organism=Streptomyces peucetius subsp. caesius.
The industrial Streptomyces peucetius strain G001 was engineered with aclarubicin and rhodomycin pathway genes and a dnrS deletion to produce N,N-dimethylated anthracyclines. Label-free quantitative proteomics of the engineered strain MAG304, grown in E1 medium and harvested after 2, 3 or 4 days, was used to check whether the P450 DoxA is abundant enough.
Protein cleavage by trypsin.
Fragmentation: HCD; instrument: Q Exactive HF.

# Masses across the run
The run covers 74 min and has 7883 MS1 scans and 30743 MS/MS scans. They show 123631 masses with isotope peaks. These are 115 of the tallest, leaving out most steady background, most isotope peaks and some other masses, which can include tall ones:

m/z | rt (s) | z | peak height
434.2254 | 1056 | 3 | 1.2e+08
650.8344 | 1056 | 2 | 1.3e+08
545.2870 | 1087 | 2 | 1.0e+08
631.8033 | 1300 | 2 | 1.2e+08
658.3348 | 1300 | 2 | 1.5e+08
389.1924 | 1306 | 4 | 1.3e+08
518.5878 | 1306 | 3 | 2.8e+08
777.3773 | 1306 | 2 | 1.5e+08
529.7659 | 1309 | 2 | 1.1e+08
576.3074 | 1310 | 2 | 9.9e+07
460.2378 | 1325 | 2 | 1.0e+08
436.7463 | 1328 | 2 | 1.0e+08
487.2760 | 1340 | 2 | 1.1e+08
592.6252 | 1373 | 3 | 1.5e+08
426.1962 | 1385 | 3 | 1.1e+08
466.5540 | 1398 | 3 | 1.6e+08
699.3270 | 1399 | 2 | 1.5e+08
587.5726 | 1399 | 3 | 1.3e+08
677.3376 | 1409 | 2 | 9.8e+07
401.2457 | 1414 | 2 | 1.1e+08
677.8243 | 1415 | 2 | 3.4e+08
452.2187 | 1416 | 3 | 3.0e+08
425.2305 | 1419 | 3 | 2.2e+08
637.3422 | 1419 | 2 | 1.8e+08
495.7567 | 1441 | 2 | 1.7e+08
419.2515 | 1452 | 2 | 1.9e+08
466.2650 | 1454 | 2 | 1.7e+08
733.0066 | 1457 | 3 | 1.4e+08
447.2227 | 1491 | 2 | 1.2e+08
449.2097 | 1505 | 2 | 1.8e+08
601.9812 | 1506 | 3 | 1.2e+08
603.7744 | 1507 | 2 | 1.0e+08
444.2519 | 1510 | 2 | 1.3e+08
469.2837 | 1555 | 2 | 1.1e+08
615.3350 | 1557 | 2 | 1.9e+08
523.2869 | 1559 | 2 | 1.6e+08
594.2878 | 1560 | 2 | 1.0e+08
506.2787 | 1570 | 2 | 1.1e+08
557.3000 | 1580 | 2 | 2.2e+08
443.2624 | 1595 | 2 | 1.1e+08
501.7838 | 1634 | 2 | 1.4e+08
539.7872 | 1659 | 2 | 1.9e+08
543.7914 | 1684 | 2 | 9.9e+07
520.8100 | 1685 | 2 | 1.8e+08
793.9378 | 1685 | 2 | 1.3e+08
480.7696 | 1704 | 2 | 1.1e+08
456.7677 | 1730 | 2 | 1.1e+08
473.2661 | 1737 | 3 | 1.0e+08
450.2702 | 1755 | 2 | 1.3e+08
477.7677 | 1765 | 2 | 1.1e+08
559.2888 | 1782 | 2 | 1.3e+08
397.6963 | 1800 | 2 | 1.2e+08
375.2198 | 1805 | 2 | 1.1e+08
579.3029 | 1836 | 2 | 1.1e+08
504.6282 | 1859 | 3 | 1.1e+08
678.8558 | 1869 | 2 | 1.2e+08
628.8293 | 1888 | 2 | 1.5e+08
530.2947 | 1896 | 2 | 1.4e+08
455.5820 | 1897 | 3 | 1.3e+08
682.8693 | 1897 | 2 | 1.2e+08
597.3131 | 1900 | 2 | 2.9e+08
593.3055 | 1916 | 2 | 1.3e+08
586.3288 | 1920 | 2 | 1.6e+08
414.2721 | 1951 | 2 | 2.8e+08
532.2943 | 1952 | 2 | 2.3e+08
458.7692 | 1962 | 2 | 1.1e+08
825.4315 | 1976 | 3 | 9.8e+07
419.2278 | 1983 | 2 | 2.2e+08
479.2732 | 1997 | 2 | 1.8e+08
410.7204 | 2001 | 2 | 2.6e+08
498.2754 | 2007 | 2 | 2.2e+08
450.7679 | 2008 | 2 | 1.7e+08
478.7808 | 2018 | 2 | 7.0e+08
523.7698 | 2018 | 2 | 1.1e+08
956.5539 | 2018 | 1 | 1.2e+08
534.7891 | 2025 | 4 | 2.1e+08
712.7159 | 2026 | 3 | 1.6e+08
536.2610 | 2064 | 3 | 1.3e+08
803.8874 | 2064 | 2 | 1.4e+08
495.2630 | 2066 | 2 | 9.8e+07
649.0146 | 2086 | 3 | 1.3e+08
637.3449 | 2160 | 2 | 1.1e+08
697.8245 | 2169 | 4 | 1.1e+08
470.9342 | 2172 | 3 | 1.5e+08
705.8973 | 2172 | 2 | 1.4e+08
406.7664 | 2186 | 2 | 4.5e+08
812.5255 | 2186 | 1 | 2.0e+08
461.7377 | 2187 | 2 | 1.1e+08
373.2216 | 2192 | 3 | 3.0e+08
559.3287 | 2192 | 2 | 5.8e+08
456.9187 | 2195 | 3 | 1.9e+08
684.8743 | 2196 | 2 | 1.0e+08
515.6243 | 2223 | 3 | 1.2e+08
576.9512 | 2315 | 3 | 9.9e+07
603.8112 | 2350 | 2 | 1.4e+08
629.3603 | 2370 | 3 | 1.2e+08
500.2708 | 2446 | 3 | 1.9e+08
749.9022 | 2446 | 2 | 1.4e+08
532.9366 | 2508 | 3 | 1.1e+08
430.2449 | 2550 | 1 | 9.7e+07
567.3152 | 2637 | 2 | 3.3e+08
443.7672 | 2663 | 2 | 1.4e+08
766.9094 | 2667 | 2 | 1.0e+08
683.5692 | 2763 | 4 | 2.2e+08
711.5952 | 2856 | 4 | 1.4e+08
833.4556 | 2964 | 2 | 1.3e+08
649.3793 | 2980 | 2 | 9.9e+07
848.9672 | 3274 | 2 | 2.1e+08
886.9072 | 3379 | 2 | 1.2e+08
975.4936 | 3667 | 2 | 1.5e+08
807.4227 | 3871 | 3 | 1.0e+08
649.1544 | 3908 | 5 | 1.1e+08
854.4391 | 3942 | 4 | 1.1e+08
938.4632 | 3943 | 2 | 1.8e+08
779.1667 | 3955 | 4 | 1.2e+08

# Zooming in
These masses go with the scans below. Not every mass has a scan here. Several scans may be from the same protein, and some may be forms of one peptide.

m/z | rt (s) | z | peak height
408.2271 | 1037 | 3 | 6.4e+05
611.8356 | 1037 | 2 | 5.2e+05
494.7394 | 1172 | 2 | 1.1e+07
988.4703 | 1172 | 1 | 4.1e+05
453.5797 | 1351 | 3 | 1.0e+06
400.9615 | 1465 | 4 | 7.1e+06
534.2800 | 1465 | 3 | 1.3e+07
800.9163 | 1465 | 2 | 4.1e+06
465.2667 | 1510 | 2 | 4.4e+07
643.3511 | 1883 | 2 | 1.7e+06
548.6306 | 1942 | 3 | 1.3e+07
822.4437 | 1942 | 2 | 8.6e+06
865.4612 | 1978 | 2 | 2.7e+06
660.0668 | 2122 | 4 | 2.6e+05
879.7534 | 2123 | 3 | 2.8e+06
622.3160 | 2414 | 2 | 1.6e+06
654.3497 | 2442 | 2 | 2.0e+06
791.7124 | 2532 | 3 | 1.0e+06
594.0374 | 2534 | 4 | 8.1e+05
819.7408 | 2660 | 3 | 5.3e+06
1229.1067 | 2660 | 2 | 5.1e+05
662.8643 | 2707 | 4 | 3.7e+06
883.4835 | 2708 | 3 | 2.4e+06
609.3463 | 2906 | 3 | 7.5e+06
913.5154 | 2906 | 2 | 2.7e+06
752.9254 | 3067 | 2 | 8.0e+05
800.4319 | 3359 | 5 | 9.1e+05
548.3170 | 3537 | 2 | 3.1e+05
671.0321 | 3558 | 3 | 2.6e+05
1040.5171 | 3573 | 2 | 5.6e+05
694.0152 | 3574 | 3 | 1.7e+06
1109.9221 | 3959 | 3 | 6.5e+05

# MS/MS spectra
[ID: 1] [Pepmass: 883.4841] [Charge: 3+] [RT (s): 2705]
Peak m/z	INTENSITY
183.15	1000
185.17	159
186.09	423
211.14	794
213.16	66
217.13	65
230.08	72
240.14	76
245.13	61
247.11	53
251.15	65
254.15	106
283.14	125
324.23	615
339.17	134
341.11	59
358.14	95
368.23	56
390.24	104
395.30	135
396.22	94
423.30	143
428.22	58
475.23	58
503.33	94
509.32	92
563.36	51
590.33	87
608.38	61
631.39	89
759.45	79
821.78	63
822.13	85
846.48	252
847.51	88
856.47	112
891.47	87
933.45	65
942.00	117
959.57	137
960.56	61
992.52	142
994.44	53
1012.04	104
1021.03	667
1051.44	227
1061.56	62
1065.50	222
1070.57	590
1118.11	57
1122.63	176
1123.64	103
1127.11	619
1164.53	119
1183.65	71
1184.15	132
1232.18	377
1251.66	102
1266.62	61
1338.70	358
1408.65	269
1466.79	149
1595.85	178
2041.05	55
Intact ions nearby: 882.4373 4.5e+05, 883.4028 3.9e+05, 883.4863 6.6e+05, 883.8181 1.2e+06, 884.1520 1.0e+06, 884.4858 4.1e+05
Matched peaks: 183.15 [internal PI-CO], 185.17 [internal LV-CO], 186.09 [b2], 211.14 [internal PI], 213.16 [internal LV], 283.14 [b3], 324.23 [internal PIL], 368.23 [a4], 390.24 [y3], 396.22 [b4], 423.30 [internal PILV], 503.33 [y4], 509.32 [b5], 608.38 [b6], 631.39 [y5], 759.45 [y6], 821.78 [y22(3+)], 846.48 [y7], 891.47 [y15(2+)], 942.00 [y16(2+)], 959.57 [y8], 992.52 [y17(2+)], 1012.04 [y18-H2O(2+)], 1021.03 [y18(2+)], 1061.56 [y19-H2O(2+)], 1070.57 [y19(2+)], 1118.11 [y20-H2O(2+)], 1122.63 [y9], 1127.11 [y20(2+)], 1183.65 [y21(2+)], 1184.15 [y21(2+) 13C], 1232.18 [y22(2+)], 1251.66 [y10], 1338.70 [y11], 1466.79 [y12], 1595.85 [y13], 2041.05 [y18]
ID: GQPILVGTTSVEKSEYLSQQLSKR
Probability correct: 0.99
Also possible: none close
Probable co-eluting peptide: NDQPFLGFENENGER/2 at m/z 883.39, with 230.08 [b2], 358.14 [b3], 475.23 [y4], 1051.44 [y9], 1164.53 [y10], 1408.65 [y12]

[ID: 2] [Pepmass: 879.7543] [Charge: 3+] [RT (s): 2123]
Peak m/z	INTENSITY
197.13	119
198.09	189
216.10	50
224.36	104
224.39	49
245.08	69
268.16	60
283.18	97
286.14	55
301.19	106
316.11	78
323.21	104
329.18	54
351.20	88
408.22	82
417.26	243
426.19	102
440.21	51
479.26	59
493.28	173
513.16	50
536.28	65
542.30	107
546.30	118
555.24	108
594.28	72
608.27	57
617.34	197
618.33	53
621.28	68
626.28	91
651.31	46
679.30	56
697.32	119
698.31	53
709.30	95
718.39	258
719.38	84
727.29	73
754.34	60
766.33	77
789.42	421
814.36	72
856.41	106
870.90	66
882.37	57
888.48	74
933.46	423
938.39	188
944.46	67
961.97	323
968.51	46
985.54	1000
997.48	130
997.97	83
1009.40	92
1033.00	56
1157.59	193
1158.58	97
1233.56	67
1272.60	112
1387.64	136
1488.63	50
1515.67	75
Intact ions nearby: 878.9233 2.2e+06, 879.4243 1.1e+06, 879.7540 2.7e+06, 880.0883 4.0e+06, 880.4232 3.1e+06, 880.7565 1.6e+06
Matched peaks: 197.13 [internal PV], 198.09 [b3-H2O], 216.10 [b3], 245.08 [internal DE], 268.16 [internal PVA], 286.14 [internal GLD], 301.19 [a4], 316.11 [internal DEA], 329.18 [b4], 351.20 [internal PGPV], 417.26 [y4], 426.19 [b5-H2O], 440.21 [internal PVQD], 479.26 [internal PGPVQ], 493.28 [y10(2+)], 546.30 [y5], 555.24 [b6-H2O], 617.34 [y6], 626.28 [b7-H2O], 697.32 [b8-H2O], 718.39 [y7], 754.34 [b9-H2O], 789.42 [y8], 856.41 [y17(2+)], 888.48 [y9], 933.46 [y19(2+)], 961.97 [y20(2+)], 968.51 [y10-NH3], 985.54 [y10], 997.48 [y21(2+)], 1033.00 [y22(2+)], 1157.59 [y12], 1233.56 [b14-NH3], 1272.60 [y13], 1387.64 [y14]
ID: GTGLDEAAGPGPVQDDGDPVATAEGGKR
Probability correct: 0.99
Also possible: none close

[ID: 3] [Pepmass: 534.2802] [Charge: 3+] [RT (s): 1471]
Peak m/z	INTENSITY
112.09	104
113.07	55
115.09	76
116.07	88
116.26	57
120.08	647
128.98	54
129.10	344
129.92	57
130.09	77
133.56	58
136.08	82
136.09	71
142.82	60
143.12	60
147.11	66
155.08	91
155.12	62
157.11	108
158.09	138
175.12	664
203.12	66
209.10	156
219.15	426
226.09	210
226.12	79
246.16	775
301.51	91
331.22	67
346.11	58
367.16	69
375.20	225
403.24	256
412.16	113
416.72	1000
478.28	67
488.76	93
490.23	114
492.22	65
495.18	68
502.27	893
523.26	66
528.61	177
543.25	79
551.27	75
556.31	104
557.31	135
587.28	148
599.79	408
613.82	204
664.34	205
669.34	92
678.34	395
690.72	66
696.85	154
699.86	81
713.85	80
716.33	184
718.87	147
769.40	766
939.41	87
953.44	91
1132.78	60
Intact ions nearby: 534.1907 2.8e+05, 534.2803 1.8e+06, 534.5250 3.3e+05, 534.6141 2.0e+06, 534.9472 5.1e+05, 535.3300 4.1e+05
Matched peaks: 112.09 [immonium R-NH3], 120.08 [immonium F], 155.08 [internal PG], 157.11 [y1-H2O], 158.09 [y1-NH3], 175.12 [y1], 219.15 [a2], 246.16 [y2], 367.16 [internal PGPD], 375.20 [y3], 403.24 [b3], 416.72 [y7(2+)], 490.23 [y4], 528.61 [p-NH3(3+)], 551.27 [y10(2+)], 557.31 [b5], 599.79 [y11(2+)], 613.82 [b11(2+)], 669.34 [b12-H2O(2+)], 678.34 [b12(2+)], 713.85 [b13(2+)], 716.33 [y6-NH3], 718.87 [y13-NH3(2+)], 769.40 [b7]
ID: FVRPGPDVSRDEAR
Probability correct: 0.99
Also possible: none close

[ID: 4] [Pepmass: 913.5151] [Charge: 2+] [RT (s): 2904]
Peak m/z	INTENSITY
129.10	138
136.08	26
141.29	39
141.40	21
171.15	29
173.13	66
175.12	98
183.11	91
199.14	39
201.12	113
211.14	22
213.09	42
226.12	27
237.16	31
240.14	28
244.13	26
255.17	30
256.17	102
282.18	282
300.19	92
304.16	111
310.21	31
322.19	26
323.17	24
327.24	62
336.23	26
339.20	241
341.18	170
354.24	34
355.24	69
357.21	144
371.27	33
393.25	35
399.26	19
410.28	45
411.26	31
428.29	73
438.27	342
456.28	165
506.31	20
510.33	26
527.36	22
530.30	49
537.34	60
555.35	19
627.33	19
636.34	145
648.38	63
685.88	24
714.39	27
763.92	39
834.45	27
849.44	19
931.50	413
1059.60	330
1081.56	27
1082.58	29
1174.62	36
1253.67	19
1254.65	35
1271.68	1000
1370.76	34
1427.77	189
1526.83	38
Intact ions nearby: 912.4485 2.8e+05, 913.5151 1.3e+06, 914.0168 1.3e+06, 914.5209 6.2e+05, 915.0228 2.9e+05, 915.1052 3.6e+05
Matched peaks: 171.15 [internal VV-CO], 173.13 [a2], 175.12 [y1], 183.11 [b2-H2O], 199.14 [internal VV], 201.12 [b2], 213.09 [internal PD], 244.13 [internal DK], 256.17 [internal VVG], 282.18 [b3-H2O], 300.19 [b3], 322.19 [y2], 341.18 [internal PDK], 355.24 [internal VVGV], 357.21 [internal TVVG], 371.27 [a4], 399.26 [b4], 428.29 [a5], 438.27 [b5-H2O], 456.28 [b5], 506.31 [y4], 527.36 [a6], 530.30 [y10(2+)], 537.34 [b6-H2O], 555.35 [b6], 627.33 [y12-H2O(2+)], 636.34 [y12(2+)], 648.38 [y6], 685.88 [y13(2+)], 714.39 [y14(2+)], 763.92 [y15(2+)], 834.45 [y8], 931.50 [y9], 1059.60 [y10], 1174.62 [y11], 1253.67 [y12-H2O], 1254.65 [y12-NH3], 1271.68 [y12], 1427.77 [y14], 1526.83 [y15]
ID: VTVVGVPDKPGEAAAIFR
Probability correct: 0.99
Also possible: none close
From: Aspartokinase (OGH68_19855, A0ABY6I924)

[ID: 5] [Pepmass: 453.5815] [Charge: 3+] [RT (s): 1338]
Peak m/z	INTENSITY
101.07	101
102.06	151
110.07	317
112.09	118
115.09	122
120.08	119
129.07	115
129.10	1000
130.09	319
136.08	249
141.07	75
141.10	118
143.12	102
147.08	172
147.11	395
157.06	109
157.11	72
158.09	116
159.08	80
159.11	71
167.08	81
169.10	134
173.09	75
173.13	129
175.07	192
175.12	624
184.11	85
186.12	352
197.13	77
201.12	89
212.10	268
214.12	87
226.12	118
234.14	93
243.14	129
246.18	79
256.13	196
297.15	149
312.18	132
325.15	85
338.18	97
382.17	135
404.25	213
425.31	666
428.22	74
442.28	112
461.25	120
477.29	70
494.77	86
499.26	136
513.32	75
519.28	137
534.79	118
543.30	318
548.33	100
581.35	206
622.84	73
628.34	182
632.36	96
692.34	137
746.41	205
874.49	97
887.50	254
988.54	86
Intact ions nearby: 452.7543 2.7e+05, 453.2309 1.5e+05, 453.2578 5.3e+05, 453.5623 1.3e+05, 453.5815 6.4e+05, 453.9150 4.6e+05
Matched peaks: 129.10 [y1-H2O], 130.09 [y1-NH3], 147.08 [a2], 147.11 [y1], 157.06 [b2-H2O], 159.11 [y3(2+)], 175.07 [b2], 246.18 [y2], 256.13 [b3-H2O], 404.25 [y4], 494.77 [y9(2+)], 519.28 [y5], 534.79 [y10-NH3(2+)], 543.30 [y10(2+)], 632.36 [y6], 746.41 [y7], 874.49 [y8], 988.54 [y9]
ID: SSVPNKNIDSAVK
Probability correct: 0.99
Also possible: none close

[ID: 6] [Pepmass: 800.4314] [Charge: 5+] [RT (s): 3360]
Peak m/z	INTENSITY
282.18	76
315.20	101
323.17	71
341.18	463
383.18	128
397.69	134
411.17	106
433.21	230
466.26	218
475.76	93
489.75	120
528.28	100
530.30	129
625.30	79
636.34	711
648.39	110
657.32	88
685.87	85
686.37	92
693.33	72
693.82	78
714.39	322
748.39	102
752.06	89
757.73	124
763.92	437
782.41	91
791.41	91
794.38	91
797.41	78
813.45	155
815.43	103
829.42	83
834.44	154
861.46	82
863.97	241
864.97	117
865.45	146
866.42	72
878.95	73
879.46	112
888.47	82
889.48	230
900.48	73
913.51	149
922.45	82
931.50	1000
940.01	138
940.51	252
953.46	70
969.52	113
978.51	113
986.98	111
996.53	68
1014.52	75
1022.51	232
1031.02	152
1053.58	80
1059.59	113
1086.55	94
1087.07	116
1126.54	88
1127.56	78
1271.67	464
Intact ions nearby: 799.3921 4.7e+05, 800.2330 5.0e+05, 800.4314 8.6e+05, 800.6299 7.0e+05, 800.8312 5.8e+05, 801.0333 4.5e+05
Matched peaks: 341.18 [internal PDK], 397.69 [b7(2+)], 433.21 [b8(2+)], 466.26 [y9(2+)], 489.75 [b9(2+)], 528.28 [b5], 530.30 [y10(2+)], 636.34 [y12(2+)], 648.39 [y6], 657.32 [b6], 685.87 [y13(2+)], 714.39 [y14(2+)], 757.73 [b22(3+)], 763.92 [y15(2+)], 791.41 [b23(3+)], 794.38 [b7], 813.45 [y16(2+)], 829.42 [b16(2+)], 834.44 [y8], 863.97 [y17(2+)], 878.95 [b17(2+)], 879.46 [b17(2+) 13C], 888.47 [y26(3+)], 913.51 [y18(2+)], 922.45 [b18(2+)], 931.50 [y9], 940.51 [y28(3+)], 969.52 [y29(3+)], 978.51 [b9], 986.98 [b19(2+)], 1022.51 [b20(2+)], 1059.59 [y10], 1086.55 [b21(2+)], 1127.56 [b22-NH3(2+)], 1271.67 [y12]
ID: GDQKVEHAIISGVAHDVSEAKVTVVGVPDKPGEAAAIFR via the M+1 peak
Probability correct: 0.99
Also possible: none close
From: Aspartokinase (OGH68_19855, A0ABY6I924)

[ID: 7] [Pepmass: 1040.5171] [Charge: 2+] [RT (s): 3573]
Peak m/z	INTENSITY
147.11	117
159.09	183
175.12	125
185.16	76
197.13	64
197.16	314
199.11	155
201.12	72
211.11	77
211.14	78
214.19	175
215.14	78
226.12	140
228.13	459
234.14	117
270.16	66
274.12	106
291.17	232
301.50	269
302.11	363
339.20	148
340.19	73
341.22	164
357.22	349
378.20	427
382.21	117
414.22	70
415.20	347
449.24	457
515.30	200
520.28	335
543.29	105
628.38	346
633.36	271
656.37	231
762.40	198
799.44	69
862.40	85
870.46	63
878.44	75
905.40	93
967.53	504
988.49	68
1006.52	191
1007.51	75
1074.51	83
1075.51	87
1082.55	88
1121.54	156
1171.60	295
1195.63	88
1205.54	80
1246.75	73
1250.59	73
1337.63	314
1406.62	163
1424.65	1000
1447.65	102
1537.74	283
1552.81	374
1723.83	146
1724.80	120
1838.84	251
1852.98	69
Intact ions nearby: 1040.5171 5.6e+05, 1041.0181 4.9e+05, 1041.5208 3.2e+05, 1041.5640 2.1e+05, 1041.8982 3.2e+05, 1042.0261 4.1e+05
Matched peaks: 147.11 [y1], 159.09 [immonium W], 201.12 [internal IS], 214.19 [a2], 234.14 [y2], 274.12 [internal DW-CO], 291.17 [y3], 302.11 [internal DW], 339.20 [b3-H2O], 340.19 [b3-NH3], 357.22 [b3], 378.20 [y4], 449.24 [y5], 515.30 [a4], 520.28 [y6], 543.29 [b4], 628.38 [a5], 633.36 [y7], 656.37 [b5], 762.40 [y8], 1006.52 [y10], 1074.51 [b9], 1075.51 [b9 13C], 1121.54 [y11], 1205.54 [b10], 1250.59 [y12], 1337.63 [y13], 1406.62 [y14-H2O], 1424.65 [y14], 1447.65 [b12], 1537.74 [y15], 1723.83 [y16], 1838.84 [y17]
ID: KIDWISSEDMLELAASGSK
Probability correct: 0.99
Also possible: none close
From: Aspartokinase (OGH68_19855, A0ABY6I924)

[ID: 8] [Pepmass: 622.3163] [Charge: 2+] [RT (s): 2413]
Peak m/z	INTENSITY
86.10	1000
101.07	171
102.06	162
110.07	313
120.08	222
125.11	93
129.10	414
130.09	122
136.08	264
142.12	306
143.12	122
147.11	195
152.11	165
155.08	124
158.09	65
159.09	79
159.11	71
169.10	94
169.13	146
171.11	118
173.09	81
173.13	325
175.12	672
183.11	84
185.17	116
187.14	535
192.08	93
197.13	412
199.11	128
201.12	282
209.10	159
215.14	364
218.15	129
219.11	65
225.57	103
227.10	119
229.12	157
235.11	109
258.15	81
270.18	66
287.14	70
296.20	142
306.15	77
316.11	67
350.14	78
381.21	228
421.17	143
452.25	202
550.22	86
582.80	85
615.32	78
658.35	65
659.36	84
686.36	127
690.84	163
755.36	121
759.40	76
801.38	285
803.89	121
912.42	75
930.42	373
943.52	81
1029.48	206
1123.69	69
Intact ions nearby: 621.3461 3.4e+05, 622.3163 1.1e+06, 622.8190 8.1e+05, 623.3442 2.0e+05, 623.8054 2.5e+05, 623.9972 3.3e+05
Matched peaks: 86.10 [immonium L/I], 102.06 [immonium E], 129.10 [y1-H2O], 130.09 [y1-NH3], 136.08 [immonium Y], 147.11 [y1], 187.14 [a2], 197.13 [b2-H2O], 201.12 [y2-NH3], 215.14 [b2], 218.15 [y2], 229.12 [internal VE], 235.11 [internal AY], 296.20 [b3-H2O], 306.15 [internal AYA], 316.11 [internal EDA], 350.14 [internal DAY], 381.21 [y3], 421.17 [internal DAYA], 452.25 [y4], 615.32 [y5], 686.36 [y6], 801.38 [y7], 912.42 [y8-H2O], 930.42 [y8], 1029.48 [y9]
ID: LTVEDAYAYAK
Probability correct: 0.99
Also possible: none close
From: NADH-quinone oxidoreductase (OGH68_21240, A0ABY6I9P7)

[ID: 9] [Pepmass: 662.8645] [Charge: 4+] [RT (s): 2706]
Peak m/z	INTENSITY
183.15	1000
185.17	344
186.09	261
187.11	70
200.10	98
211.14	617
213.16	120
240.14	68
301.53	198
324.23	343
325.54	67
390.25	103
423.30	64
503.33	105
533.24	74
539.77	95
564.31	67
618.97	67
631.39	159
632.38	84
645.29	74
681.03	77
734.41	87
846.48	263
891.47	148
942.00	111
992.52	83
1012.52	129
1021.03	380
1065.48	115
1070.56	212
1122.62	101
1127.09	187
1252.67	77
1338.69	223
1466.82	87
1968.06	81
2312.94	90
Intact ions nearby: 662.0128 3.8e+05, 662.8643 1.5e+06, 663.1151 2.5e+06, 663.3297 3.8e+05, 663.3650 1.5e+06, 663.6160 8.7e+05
Same neutral mass as scan 1, in a different charge state and at about the same time. The peaks in common include scan 1's y11, y12, y15(2+), y16(2+), y17(2+), y18(2+), y19(2+) and y20(2+).
Matched peaks: 183.15 [internal PI-CO], 185.17 [internal LV-CO], 186.09 [b2], 187.11 [internal SV], 211.14 [internal PI], 213.16 [internal LV], 324.23 [internal PIL], 390.25 [y3], 423.30 [internal PILV], 503.33 [y4], 631.39 [y5], 681.03 [y18(3+)], 846.48 [y7], 891.47 [y15(2+)], 942.00 [y16(2+)], 992.52 [y17(2+)], 1012.52 [y18-NH3(2+)], 1021.03 [y18(2+)], 1070.56 [y19(2+)], 1122.62 [y9], 1127.09 [y20(2+)], 1338.69 [y11], 1466.82 [y12]
ID: GQPILVGTTSVEKSEYLSQQLSKR
Probability correct: 0.99
Also possible: none close

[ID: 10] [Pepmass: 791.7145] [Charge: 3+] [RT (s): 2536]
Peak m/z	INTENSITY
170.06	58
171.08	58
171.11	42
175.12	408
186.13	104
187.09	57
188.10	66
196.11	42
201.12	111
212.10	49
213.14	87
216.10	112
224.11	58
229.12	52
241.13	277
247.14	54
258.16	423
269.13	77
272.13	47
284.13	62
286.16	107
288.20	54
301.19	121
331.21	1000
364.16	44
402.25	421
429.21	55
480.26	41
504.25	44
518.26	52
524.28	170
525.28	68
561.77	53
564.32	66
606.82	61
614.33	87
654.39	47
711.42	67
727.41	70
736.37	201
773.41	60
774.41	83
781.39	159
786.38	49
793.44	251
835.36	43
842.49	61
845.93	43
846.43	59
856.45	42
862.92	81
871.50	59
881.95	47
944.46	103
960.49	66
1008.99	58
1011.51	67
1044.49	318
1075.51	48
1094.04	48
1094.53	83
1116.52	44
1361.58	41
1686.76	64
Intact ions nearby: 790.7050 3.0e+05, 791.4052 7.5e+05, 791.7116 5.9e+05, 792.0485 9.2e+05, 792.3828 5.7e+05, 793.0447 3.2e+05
Matched peaks: 175.12 [y1], 258.16 [a2], 286.16 [b2], 288.20 [y2], 402.25 [y4], 606.82 [y11(2+)], 614.33 [y6], 727.41 [y7], 781.39 [y14(2+)], 856.45 [y8], 862.92 [y15(2+)], 944.46 [y16(2+)], 1008.99 [y17(2+)], 1044.49 [y18(2+)]
ID: WVAEYYPHDRAEELPDGGLR
Probability correct: 0.99
Also possible: none close
From: WYL domain-containing protein (OGH68_06835, A0ABY6I2K8)

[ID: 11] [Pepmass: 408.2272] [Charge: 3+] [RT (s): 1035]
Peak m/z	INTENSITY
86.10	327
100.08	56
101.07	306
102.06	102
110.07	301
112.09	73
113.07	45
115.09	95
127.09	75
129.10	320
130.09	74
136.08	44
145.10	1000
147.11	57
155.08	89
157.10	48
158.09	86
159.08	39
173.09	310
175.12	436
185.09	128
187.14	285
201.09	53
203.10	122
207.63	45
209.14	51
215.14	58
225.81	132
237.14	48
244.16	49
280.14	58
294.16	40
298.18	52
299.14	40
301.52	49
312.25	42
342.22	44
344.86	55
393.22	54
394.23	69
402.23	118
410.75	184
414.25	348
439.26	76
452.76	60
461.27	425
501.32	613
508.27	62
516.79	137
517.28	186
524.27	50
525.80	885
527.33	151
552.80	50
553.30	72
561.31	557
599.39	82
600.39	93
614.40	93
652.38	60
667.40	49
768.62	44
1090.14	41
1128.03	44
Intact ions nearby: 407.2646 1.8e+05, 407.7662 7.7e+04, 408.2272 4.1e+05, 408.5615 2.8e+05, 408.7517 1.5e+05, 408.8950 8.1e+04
Matched peaks: 86.10 [immonium L/I], 102.06 [immonium E], 110.07 [immonium H], 112.09 [immonium R-NH3], 145.10 [a2], 155.08 [b2-H2O], 158.09 [y1-NH3], 173.09 [b2], 175.12 [y1], 201.09 [internal AE], 207.63 [y4(2+)], 342.22 [y6(2+)], 402.23 [y7-NH3(2+)], 410.75 [y7(2+)], 414.25 [y4], 452.76 [y8-NH3(2+)], 461.27 [y8(2+)], 516.79 [y9-H2O(2+)], 517.28 [y9-NH3(2+)], 525.80 [y9(2+)], 527.33 [y5], 552.80 [y10-NH3(2+)], 561.31 [y10(2+)]
ID: TAETHRIPAAR
Probability correct: 0.99
Also possible: none close

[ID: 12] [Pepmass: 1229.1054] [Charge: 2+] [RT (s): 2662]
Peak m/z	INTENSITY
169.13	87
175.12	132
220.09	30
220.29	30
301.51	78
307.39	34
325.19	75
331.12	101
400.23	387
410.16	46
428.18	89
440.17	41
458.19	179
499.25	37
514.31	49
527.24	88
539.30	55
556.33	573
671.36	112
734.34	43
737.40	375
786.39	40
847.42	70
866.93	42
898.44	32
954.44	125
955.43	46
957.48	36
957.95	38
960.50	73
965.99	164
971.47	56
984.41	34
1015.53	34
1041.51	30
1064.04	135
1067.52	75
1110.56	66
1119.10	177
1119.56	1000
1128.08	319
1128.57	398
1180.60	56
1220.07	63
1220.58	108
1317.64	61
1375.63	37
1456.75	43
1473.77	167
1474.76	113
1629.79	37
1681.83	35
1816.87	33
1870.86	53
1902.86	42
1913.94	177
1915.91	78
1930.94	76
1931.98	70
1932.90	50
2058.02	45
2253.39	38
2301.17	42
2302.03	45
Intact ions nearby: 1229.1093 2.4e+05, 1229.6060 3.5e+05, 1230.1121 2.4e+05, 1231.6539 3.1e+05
Matched peaks: 175.12 [y1], 325.19 [internal QPV], 331.12 [b3], 400.23 [y3], 410.16 [b4-H2O], 428.18 [b4], 458.19 [internal PTSGD], 499.25 [a5], 527.24 [b5], 539.30 [y4-NH3], 556.33 [y4], 671.36 [y5], 737.40 [y13(2+)], 786.39 [y14-NH3(2+)], 866.93 [y16(2+)], 954.44 [y9-NH3], 957.48 [y18-NH3(2+)], 965.99 [y18(2+)], 971.47 [y9], 984.41 [b10], 1015.53 [y19(2+)], 1064.04 [y20(2+)], 1067.52 [y10-NH3], 1119.56 [y21-NH3(2+)], 1128.08 [y21(2+)], 1180.60 [y11-NH3], 1220.58 [p-NH3(2+)], 1456.75 [y13-NH3], 1473.77 [y13], 1816.87 [y17-NH3], 1913.94 [y18-NH3], 1930.94 [y18]
ID: SDQPVPTSGDIYLIGGGEDRPQR
Probability correct: 0.99
Also possible: none close

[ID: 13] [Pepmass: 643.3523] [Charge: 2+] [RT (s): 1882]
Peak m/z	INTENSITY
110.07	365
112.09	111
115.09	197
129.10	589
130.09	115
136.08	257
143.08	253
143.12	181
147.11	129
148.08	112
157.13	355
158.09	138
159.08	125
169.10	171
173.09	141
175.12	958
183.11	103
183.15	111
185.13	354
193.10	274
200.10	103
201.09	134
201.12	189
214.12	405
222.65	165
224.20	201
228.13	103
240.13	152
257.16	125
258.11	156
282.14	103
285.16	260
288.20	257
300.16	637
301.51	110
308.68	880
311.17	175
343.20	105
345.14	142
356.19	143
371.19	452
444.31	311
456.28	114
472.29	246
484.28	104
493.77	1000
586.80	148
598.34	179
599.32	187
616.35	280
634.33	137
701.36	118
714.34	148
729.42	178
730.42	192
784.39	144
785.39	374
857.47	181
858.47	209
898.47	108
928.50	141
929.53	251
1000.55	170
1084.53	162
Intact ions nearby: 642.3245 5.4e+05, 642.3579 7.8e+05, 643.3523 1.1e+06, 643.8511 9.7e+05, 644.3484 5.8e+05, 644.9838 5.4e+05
Matched peaks: 112.09 [immonium R-NH3], 157.13 [a2], 158.09 [y1-NH3], 175.12 [y1], 185.13 [b2], 258.11 [internal ADA], 282.14 [b3-H2O], 288.20 [y2], 300.16 [b3], 343.20 [a4], 371.19 [b4], 444.31 [y3], 456.28 [a5], 484.28 [b5], 493.77 [y9(2+)], 586.80 [y11(2+)], 598.34 [y5-H2O], 599.32 [y5-NH3], 616.35 [y5], 634.33 [p-H2O(2+)], 785.39 [y7-NH3], 898.47 [y8-NH3], 1084.53 [y10-NH3]
ID: LADALADGDRIR
Probability correct: 0.90
Also possible: none close

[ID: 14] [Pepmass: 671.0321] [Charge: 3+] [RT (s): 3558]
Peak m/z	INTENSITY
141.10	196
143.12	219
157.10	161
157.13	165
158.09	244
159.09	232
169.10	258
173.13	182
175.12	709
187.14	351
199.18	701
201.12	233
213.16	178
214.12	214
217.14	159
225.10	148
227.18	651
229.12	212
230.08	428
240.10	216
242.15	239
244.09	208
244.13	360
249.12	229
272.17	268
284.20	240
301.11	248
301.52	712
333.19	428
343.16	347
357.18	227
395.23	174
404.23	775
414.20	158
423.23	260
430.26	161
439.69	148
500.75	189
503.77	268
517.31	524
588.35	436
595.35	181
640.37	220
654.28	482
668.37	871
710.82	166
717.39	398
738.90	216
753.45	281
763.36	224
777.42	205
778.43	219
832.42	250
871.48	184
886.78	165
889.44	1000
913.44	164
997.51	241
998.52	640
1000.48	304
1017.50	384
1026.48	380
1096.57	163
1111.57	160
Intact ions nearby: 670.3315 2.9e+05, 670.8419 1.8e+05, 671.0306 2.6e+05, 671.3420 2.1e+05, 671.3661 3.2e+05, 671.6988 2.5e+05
Matched peaks: 158.09 [y1-NH3], 175.12 [y1], 199.18 [a2], 227.18 [b2], 242.15 [internal LAG], 284.20 [internal GLL], 301.11 [internal DQG], 333.19 [y3], 357.18 [internal LDQ], 404.23 [y4], 517.31 [y5], 588.35 [y6], 640.37 [b6], 717.39 [y7], 753.45 [b7], 832.42 [y8], 889.44 [y9], 1000.48 [y10-NH3], 1017.50 [y10]
ID: LLLDQGLLQQGDEALAGTR
Probability correct: 0.99
Also possible: none close
From: NADH-quinone oxidoreductase (OGH68_21240, A0ABY6I9P7)

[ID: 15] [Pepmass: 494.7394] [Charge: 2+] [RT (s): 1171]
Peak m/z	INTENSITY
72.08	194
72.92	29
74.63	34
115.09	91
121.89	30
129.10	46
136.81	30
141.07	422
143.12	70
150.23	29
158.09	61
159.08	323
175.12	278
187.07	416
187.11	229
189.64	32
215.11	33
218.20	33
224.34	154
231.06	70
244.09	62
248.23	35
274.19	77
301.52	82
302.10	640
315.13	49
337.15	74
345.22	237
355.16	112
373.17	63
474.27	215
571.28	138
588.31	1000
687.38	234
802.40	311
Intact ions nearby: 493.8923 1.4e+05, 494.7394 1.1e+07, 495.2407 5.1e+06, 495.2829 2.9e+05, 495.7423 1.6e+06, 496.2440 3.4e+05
Matched peaks: 72.08 [immonium V], 158.09 [y1-NH3], 159.08 [a2], 175.12 [y1], 187.07 [b2], 231.06 [internal DD], 244.09 [internal NE], 274.19 [y2], 302.10 [b3], 315.13 [internal NEA], 345.22 [y3], 474.27 [y4], 571.28 [y5-NH3], 588.31 [y5], 687.38 [y6], 802.40 [y7]
ID: ADDVNEAVR
Probability correct: 0.99
Also possible: none close
From: Aspartokinase (OGH68_19855, A0ABY6I924)

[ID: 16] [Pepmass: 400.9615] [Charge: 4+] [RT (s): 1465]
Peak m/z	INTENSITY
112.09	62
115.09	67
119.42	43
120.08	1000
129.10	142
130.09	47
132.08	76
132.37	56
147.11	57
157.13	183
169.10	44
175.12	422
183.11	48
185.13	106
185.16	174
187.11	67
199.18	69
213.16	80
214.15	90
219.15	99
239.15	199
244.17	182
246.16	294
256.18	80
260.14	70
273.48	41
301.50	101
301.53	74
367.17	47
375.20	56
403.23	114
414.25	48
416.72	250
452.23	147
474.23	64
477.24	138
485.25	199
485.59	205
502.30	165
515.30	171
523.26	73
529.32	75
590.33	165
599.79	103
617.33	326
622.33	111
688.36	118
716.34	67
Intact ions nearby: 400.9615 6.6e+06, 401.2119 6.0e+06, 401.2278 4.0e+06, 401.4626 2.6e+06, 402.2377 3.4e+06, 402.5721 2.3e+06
The same neutral mass as scan 3, in a different charge state and at about the same time. The peaks in common include that scan's y1, y2, y3, y7(2+) and y11(2+).
Matched peaks: 112.09 [immonium R-NH3], 120.08 [immonium F], 169.10 [internal VS-H2O], 175.12 [y1], 187.11 [internal VS], 219.15 [a2], 246.16 [y2], 256.18 [internal VR], 375.20 [y3], 416.72 [y7(2+)], 452.23 [y12(3+)], 474.23 [y8(2+)], 485.25 [y13(3+)], 485.59 [y13(3+) 13C], 599.79 [y11(2+)], 716.34 [y6-NH3]
ID: FVRPGPDVSRDEAR
Probability correct: 0.99
Also possible: none close

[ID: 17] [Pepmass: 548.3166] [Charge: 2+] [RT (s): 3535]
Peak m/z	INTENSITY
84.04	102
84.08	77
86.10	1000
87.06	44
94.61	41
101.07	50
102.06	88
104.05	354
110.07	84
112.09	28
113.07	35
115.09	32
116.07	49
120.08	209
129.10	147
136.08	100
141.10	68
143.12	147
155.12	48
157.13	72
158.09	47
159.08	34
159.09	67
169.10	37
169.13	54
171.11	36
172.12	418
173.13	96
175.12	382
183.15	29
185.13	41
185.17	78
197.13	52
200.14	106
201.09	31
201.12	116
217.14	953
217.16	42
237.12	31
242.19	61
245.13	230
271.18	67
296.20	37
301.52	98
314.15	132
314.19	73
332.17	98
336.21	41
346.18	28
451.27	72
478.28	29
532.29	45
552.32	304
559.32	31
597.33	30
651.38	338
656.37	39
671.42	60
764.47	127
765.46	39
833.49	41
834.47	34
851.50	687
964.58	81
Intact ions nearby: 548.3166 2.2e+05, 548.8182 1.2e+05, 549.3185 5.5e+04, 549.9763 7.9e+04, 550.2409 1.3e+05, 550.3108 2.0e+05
Matched peaks: 86.10 [immonium L/I], 104.05 [immonium M], 112.09 [immonium R-NH3], 136.08 [immonium Y], 158.09 [y1-NH3], 173.13 [internal LS-CO], 175.12 [y1], 201.12 [internal LS], 217.14 [a2], 245.13 [b2], 271.18 [y2-NH3], 314.15 [b3-H2O], 332.17 [b3], 451.27 [y3], 552.32 [y4], 651.38 [y5], 764.47 [y6], 833.49 [y7-H2O], 834.47 [y7-NH3], 851.50 [y7], 964.58 [y8]
ID: MLSLVTYLR
Probability correct: 0.99
Also possible: none close
From: WYL domain-containing protein (OGH68_06835, A0ABY6I2K8)

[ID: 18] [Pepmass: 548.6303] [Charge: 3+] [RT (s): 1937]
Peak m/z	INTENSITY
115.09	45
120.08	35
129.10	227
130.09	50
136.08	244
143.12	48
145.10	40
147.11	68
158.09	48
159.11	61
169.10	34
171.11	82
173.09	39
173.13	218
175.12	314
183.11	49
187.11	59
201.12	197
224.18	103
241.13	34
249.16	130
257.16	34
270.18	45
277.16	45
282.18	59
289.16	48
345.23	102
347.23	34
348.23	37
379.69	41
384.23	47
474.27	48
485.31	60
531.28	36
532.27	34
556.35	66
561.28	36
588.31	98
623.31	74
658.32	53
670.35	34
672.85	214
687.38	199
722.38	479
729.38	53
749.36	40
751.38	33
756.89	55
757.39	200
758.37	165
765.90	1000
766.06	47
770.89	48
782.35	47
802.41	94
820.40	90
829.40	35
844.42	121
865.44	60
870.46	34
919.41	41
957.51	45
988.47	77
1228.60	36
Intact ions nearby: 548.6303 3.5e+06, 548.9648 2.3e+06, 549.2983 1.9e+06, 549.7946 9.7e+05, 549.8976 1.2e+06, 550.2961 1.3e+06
Relative to scan 15, this peptide measures about 655.40 Da heavier. The peaks in common include scan 15's y1, y3, y4, y5, y6 and y7. Shifted by that mass: scan 15's b3 to 957.51 (b9 here).
Matched peaks: 143.12 [internal AV-CO], 158.09 [y1-NH3], 159.11 [internal SV-CO], 169.10 [internal SV-H2O], 171.11 [internal AV], 173.13 [a2], 175.12 [y1], 183.11 [b2-H2O], 187.11 [internal SV], 201.12 [b2], 257.16 [y2-NH3], 282.18 [b3-H2O], 345.23 [y3], 474.27 [y4], 588.31 [y5], 623.31 [y11(2+)], 670.35 [y6-NH3], 672.85 [y12(2+)], 687.38 [y6], 722.38 [y13(2+)], 756.89 [y14-H2O(2+)], 757.39 [y14-NH3(2+)], 765.90 [y14(2+)], 802.41 [y7], 957.51 [b9], 988.47 [y9], 1228.60 [y11-NH3]
ID: ISVVTRADDVNEAVR
Probability correct: 0.99
Also possible: none close
From: Aspartokinase (OGH68_19855, A0ABY6I924)

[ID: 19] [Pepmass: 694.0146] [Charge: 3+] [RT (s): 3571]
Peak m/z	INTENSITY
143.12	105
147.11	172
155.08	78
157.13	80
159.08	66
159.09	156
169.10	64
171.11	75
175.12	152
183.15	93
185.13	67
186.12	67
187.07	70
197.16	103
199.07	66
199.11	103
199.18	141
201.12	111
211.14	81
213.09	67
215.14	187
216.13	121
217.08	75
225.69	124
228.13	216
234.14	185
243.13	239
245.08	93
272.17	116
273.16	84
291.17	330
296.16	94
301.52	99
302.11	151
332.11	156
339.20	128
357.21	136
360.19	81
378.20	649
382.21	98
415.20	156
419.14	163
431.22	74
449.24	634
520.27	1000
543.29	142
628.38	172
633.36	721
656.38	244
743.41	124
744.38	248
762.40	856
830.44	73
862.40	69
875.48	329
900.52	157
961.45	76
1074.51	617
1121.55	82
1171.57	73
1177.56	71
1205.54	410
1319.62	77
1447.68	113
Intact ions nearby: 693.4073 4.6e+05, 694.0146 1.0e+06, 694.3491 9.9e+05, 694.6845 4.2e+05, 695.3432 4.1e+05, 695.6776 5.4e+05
Same neutral mass as scan 7, at another charge and at about the same time. Recurring here: scan 7's y2, y3, y4, y5, y6, y7, y8 and y11.
Matched peaks: 147.11 [y1], 157.13 [internal LA-CO], 159.08 [internal AS], 159.09 [immonium W], 185.13 [internal LA], 199.07 [internal SE-H2O], 201.12 [internal IS], 215.14 [internal LE-CO], 216.13 [y2-H2O], 217.08 [internal SE], 234.14 [y2], 243.13 [internal LE], 245.08 [internal ED], 273.16 [y3-H2O], 291.17 [y3], 302.11 [internal DW], 332.11 [internal SED], 339.20 [b3-H2O], 357.21 [b3], 360.19 [y4-H2O], 378.20 [y4], 415.20 [internal IDW], 419.14 [internal SSED], 431.22 [y5-H2O], 449.24 [y5], 520.27 [y6], 543.29 [b4], 628.38 [a5], 633.36 [y7], 656.38 [b5], 743.41 [b6], 744.38 [y8-H2O], 762.40 [y8], 830.44 [b7], 875.48 [y9], 1074.51 [b9], 1121.55 [y11], 1177.56 [a10], 1205.54 [b10], 1319.62 [y13-H2O], 1447.68 [b12]
ID: KIDWISSEDMLELAASGSK
Probability correct: 0.99
Also possible: none close
From: Aspartokinase (OGH68_19855, A0ABY6I924)

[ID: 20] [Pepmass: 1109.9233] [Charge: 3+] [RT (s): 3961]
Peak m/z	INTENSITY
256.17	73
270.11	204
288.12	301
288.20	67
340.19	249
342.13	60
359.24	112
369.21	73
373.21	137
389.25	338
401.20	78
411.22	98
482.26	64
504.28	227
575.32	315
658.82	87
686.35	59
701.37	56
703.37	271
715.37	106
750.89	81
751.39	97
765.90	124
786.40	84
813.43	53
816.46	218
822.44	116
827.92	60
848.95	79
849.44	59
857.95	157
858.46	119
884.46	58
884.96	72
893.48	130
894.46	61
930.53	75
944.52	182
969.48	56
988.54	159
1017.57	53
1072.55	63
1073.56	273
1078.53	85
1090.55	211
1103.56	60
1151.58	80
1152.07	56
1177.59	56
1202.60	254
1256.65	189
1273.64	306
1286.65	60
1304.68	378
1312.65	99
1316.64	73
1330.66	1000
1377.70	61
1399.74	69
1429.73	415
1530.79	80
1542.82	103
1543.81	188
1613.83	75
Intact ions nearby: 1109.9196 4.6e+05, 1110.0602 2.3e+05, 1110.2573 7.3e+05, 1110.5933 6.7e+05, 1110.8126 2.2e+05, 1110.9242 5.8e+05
Matched peaks: 256.17 [internal LAA], 270.11 [internal ATD-H2O], 288.12 [internal ATD], 288.20 [y2], 340.19 [internal PEL], 342.13 [internal DPE], 369.21 [internal PALS], 373.21 [internal LSAT], 389.25 [y3], 401.20 [internal ADTL], 411.22 [internal PELA], 482.26 [internal PELAA], 504.28 [y4], 575.32 [y5], 686.35 [y6-NH3], 701.37 [b14(2+)], 703.37 [y6], 715.37 [y13(2+)], 765.90 [b15(2+)], 813.43 [b16-H2O(2+)], 816.46 [y7], 822.44 [b16(2+)], 848.95 [b17-H2O(2+)], 857.95 [b17(2+)], 884.46 [b18-H2O(2+)], 884.96 [b18-H2O(2+) 13C], 893.48 [b18(2+)], 930.53 [b9], 944.52 [y8], 1017.57 [b10], 1073.56 [y9], 1202.60 [y10], 1256.65 [b25(2+)], 1273.64 [y11], 1304.68 [b13], 1312.65 [y12-H2O], 1330.66 [y12], 1429.73 [y13], 1530.79 [b15], 1542.82 [y14], 1613.83 [y15]
ID: TLPLSHPALSATDPELAALVGAEEQLQADTLR
Probability correct: 0.99
Also possible: none close

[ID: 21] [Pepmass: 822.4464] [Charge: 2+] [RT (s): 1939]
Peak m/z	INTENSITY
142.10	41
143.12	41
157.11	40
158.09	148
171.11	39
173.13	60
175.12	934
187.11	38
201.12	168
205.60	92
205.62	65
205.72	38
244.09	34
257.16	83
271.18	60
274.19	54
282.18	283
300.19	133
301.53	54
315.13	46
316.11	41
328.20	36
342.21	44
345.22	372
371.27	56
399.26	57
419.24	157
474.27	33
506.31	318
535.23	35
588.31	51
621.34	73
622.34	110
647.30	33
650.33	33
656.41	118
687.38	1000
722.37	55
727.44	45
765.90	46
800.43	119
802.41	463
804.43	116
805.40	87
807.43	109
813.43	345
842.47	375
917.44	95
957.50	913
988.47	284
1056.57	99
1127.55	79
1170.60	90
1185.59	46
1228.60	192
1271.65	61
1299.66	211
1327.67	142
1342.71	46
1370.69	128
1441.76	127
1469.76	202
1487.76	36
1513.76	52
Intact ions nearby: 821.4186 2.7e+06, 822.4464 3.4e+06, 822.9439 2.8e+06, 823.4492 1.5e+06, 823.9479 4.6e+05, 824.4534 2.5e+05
The same neutral mass as scan 18, in a different charge state and at about the same time. The peaks in common include scan 18's y1, y3, y4, y5, y6, y7, y9 and y14(2+).
Matched peaks: 143.12 [internal AV-CO], 157.11 [y1-H2O], 158.09 [y1-NH3], 171.11 [internal AV], 173.13 [a2], 175.12 [y1], 187.11 [internal SV], 201.12 [b2], 244.09 [internal NE], 257.16 [y2-NH3], 274.19 [y2], 282.18 [b3-H2O], 300.19 [b3], 315.13 [internal NEA], 328.20 [y3-NH3], 345.22 [y3], 371.27 [a4], 399.26 [b4], 474.27 [y4], 588.31 [y5], 650.33 [b12(2+)], 656.41 [b6], 687.38 [y6], 727.44 [b7], 765.90 [y14(2+)], 802.41 [y7], 813.43 [p-H2O(2+)], 842.47 [b8], 917.44 [y8], 957.50 [b9], 988.47 [y9], 1056.57 [b10], 1127.55 [y10-NH3], 1170.60 [b11], 1228.60 [y11-NH3], 1299.66 [b12], 1327.67 [y12-NH3], 1342.71 [a13], 1370.69 [b13], 1441.76 [a14], 1469.76 [b14], 1513.76 [y14-NH3]
ID: ISVVTRADDVNEAVR
Probability correct: 0.90
Also possible: none close
From: Aspartokinase (OGH68_19855, A0ABY6I924)

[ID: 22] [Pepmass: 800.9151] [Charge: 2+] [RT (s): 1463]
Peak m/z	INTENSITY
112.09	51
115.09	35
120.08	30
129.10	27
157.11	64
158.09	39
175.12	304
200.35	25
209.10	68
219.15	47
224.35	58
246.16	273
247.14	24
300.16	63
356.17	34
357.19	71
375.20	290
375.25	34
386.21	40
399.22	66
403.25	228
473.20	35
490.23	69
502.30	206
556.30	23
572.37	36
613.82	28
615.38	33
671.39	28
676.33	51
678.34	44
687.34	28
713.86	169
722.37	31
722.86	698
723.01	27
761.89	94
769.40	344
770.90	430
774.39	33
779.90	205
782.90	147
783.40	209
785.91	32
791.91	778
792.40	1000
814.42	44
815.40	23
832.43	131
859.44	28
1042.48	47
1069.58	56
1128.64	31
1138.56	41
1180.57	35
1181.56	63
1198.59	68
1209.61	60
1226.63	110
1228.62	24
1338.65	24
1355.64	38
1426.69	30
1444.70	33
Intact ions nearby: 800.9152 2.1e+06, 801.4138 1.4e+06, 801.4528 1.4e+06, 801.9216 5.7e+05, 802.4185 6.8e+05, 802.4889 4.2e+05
The same neutral mass as scan 16, in a different charge state and at about the same time. The peaks in common include scan 16's y1, y2 and y3.
Matched peaks: 112.09 [immonium R-NH3], 120.08 [immonium F], 157.11 [y1-H2O], 158.09 [y1-NH3], 175.12 [y1], 219.15 [a2], 246.16 [y2], 247.14 [b2], 357.19 [y3-H2O], 375.20 [y3], 375.25 [a3], 403.25 [b3], 473.20 [y4-NH3], 490.23 [y4], 556.30 [b10(2+)], 613.82 [b11(2+)], 678.34 [b12(2+)], 713.86 [b13(2+)], 769.40 [b7], 791.91 [p-H2O(2+)], 792.40 [p-NH3(2+)], 814.42 [y7-H2O], 815.40 [y7-NH3], 832.43 [y7], 1180.57 [y11-H2O], 1181.56 [y11-NH3], 1198.59 [y11], 1209.61 [b11-NH3], 1226.63 [b11], 1338.65 [b12-NH3]
ID: FVRPGPDVSRDEAR
Probability correct: 0.99
Also possible: none close

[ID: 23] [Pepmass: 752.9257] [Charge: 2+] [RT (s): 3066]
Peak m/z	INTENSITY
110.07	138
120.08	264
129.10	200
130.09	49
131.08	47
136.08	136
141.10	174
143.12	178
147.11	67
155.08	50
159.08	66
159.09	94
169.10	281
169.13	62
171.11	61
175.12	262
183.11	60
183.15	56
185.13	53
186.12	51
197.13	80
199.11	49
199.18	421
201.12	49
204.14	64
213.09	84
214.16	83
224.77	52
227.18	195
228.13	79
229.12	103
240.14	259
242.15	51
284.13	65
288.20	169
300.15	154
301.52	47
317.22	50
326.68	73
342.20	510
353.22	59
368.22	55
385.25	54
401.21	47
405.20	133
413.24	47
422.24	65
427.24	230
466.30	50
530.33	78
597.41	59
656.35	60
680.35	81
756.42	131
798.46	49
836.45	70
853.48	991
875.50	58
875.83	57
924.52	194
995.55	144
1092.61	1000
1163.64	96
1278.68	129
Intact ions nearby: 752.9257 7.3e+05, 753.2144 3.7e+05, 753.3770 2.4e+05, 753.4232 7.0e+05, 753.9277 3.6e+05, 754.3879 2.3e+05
Matched peaks: 141.10 [internal AP-CO], 169.10 [internal AP], 175.12 [y1], 199.18 [a2], 201.12 [internal LD-CO], 227.18 [b2], 229.12 [internal LD], 240.14 [internal APA], 284.13 [internal DAP], 288.20 [y2], 300.15 [internal LDA], 342.20 [b3], 385.25 [a4], 413.24 [b4], 427.24 [y7(2+)], 530.33 [y4], 756.42 [y6], 836.45 [y7-NH3], 853.48 [y7], 924.52 [y8], 995.55 [y9], 1092.61 [y10], 1163.64 [y11], 1278.68 [y12]
ID: LLDAPAAPPEIELR
Probability correct: 0.99
Also possible: none close
From: WYL domain-containing protein (OGH68_06835, A0ABY6I2K8)

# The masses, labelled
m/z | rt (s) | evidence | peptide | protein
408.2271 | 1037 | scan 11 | TAETHRIPAAR | -
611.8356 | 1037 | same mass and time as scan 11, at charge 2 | TAETHRIPAAR | -
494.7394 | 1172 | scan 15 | ADDVNEAVR | Aspartokinase (A0ABY6I924)
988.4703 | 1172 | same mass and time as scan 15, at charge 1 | ADDVNEAVR | Aspartokinase (A0ABY6I924)
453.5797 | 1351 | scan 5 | SSVPNKNIDSAVK | -
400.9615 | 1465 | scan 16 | FVRPGPDVSRDEAR | -
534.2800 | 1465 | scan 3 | FVRPGPDVSRDEAR | -
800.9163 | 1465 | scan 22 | FVRPGPDVSRDEAR | -
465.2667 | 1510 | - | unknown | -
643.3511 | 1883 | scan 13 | LADALADGDRIR | -
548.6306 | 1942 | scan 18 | ISVVTRADDVNEAVR | Aspartokinase (A0ABY6I924)
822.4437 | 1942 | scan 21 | ISVVTRADDVNEAVR | Aspartokinase (A0ABY6I924)
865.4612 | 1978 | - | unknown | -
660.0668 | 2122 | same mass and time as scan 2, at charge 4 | GTGLDEAAGPGPVQDDGDPVATAEGGKR | -
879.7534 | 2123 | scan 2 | GTGLDEAAGPGPVQDDGDPVATAEGGKR | -
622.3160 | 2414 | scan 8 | LTVEDAYAYAK | NADH-quinone oxidoreductase (A0ABY6I9P7)
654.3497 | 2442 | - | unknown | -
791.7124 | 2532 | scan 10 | WVAEYYPHDRAEELPDGGLR | WYL domain-containing protein (A0ABY6I2K8)
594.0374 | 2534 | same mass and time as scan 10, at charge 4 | WVAEYYPHDRAEELPDGGLR | WYL domain-containing protein (A0ABY6I2K8)
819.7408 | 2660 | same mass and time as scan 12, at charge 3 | SDQPVPTSGDIYLIGGGEDRPQR | -
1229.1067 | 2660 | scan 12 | SDQPVPTSGDIYLIGGGEDRPQR | -
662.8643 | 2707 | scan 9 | GQPILVGTTSVEKSEYLSQQLSKR | -
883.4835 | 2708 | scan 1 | GQPILVGTTSVEKSEYLSQQLSKR | -
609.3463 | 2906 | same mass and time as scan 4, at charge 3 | VTVVGVPDKPGEAAAIFR | Aspartokinase (A0ABY6I924)
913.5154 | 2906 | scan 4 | VTVVGVPDKPGEAAAIFR | Aspartokinase (A0ABY6I924)
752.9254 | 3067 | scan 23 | LLDAPAAPPEIELR | WYL domain-containing protein (A0ABY6I2K8)
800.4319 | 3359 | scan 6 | GDQKVEHAIISGVAHDVSEAKVTVVGVPDKPGEAAAIFR via the M+1 peak | Aspartokinase (A0ABY6I924)
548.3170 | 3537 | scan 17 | MLSLVTYLR | WYL domain-containing protein (A0ABY6I2K8)
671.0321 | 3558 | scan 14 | LLLDQGLLQQGDEALAGTR | NADH-quinone oxidoreductase (A0ABY6I9P7)
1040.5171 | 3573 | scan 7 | KIDWISSEDMLELAASGSK | Aspartokinase (A0ABY6I924)
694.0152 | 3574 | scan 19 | KIDWISSEDMLELAASGSK | Aspartokinase (A0ABY6I924)
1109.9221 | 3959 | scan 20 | TLPLSHPALSATDPELAALVGAEEQLQADTLR | -

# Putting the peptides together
- Scans 4, 6, 7, 15, 18, 19 and 21: 5 peptides of Aspartokinase (OGH68_19855, A0ABY6I924). These scans cover residues 192-210, 247-285 and 386-400 of its 423 residues.
- Scans 8 and 14: 2 peptides of NADH-quinone oxidoreductase (OGH68_21240, A0ABY6I9P7). These scans cover residues 338-348 and 729-747 of its 830 residues.
- Scans 10, 17 and 23: 3 peptides of WYL domain-containing protein (OGH68_06835, A0ABY6I2K8). These scans cover residues 12-20, 215-228 and 254-273 of its 334 residues.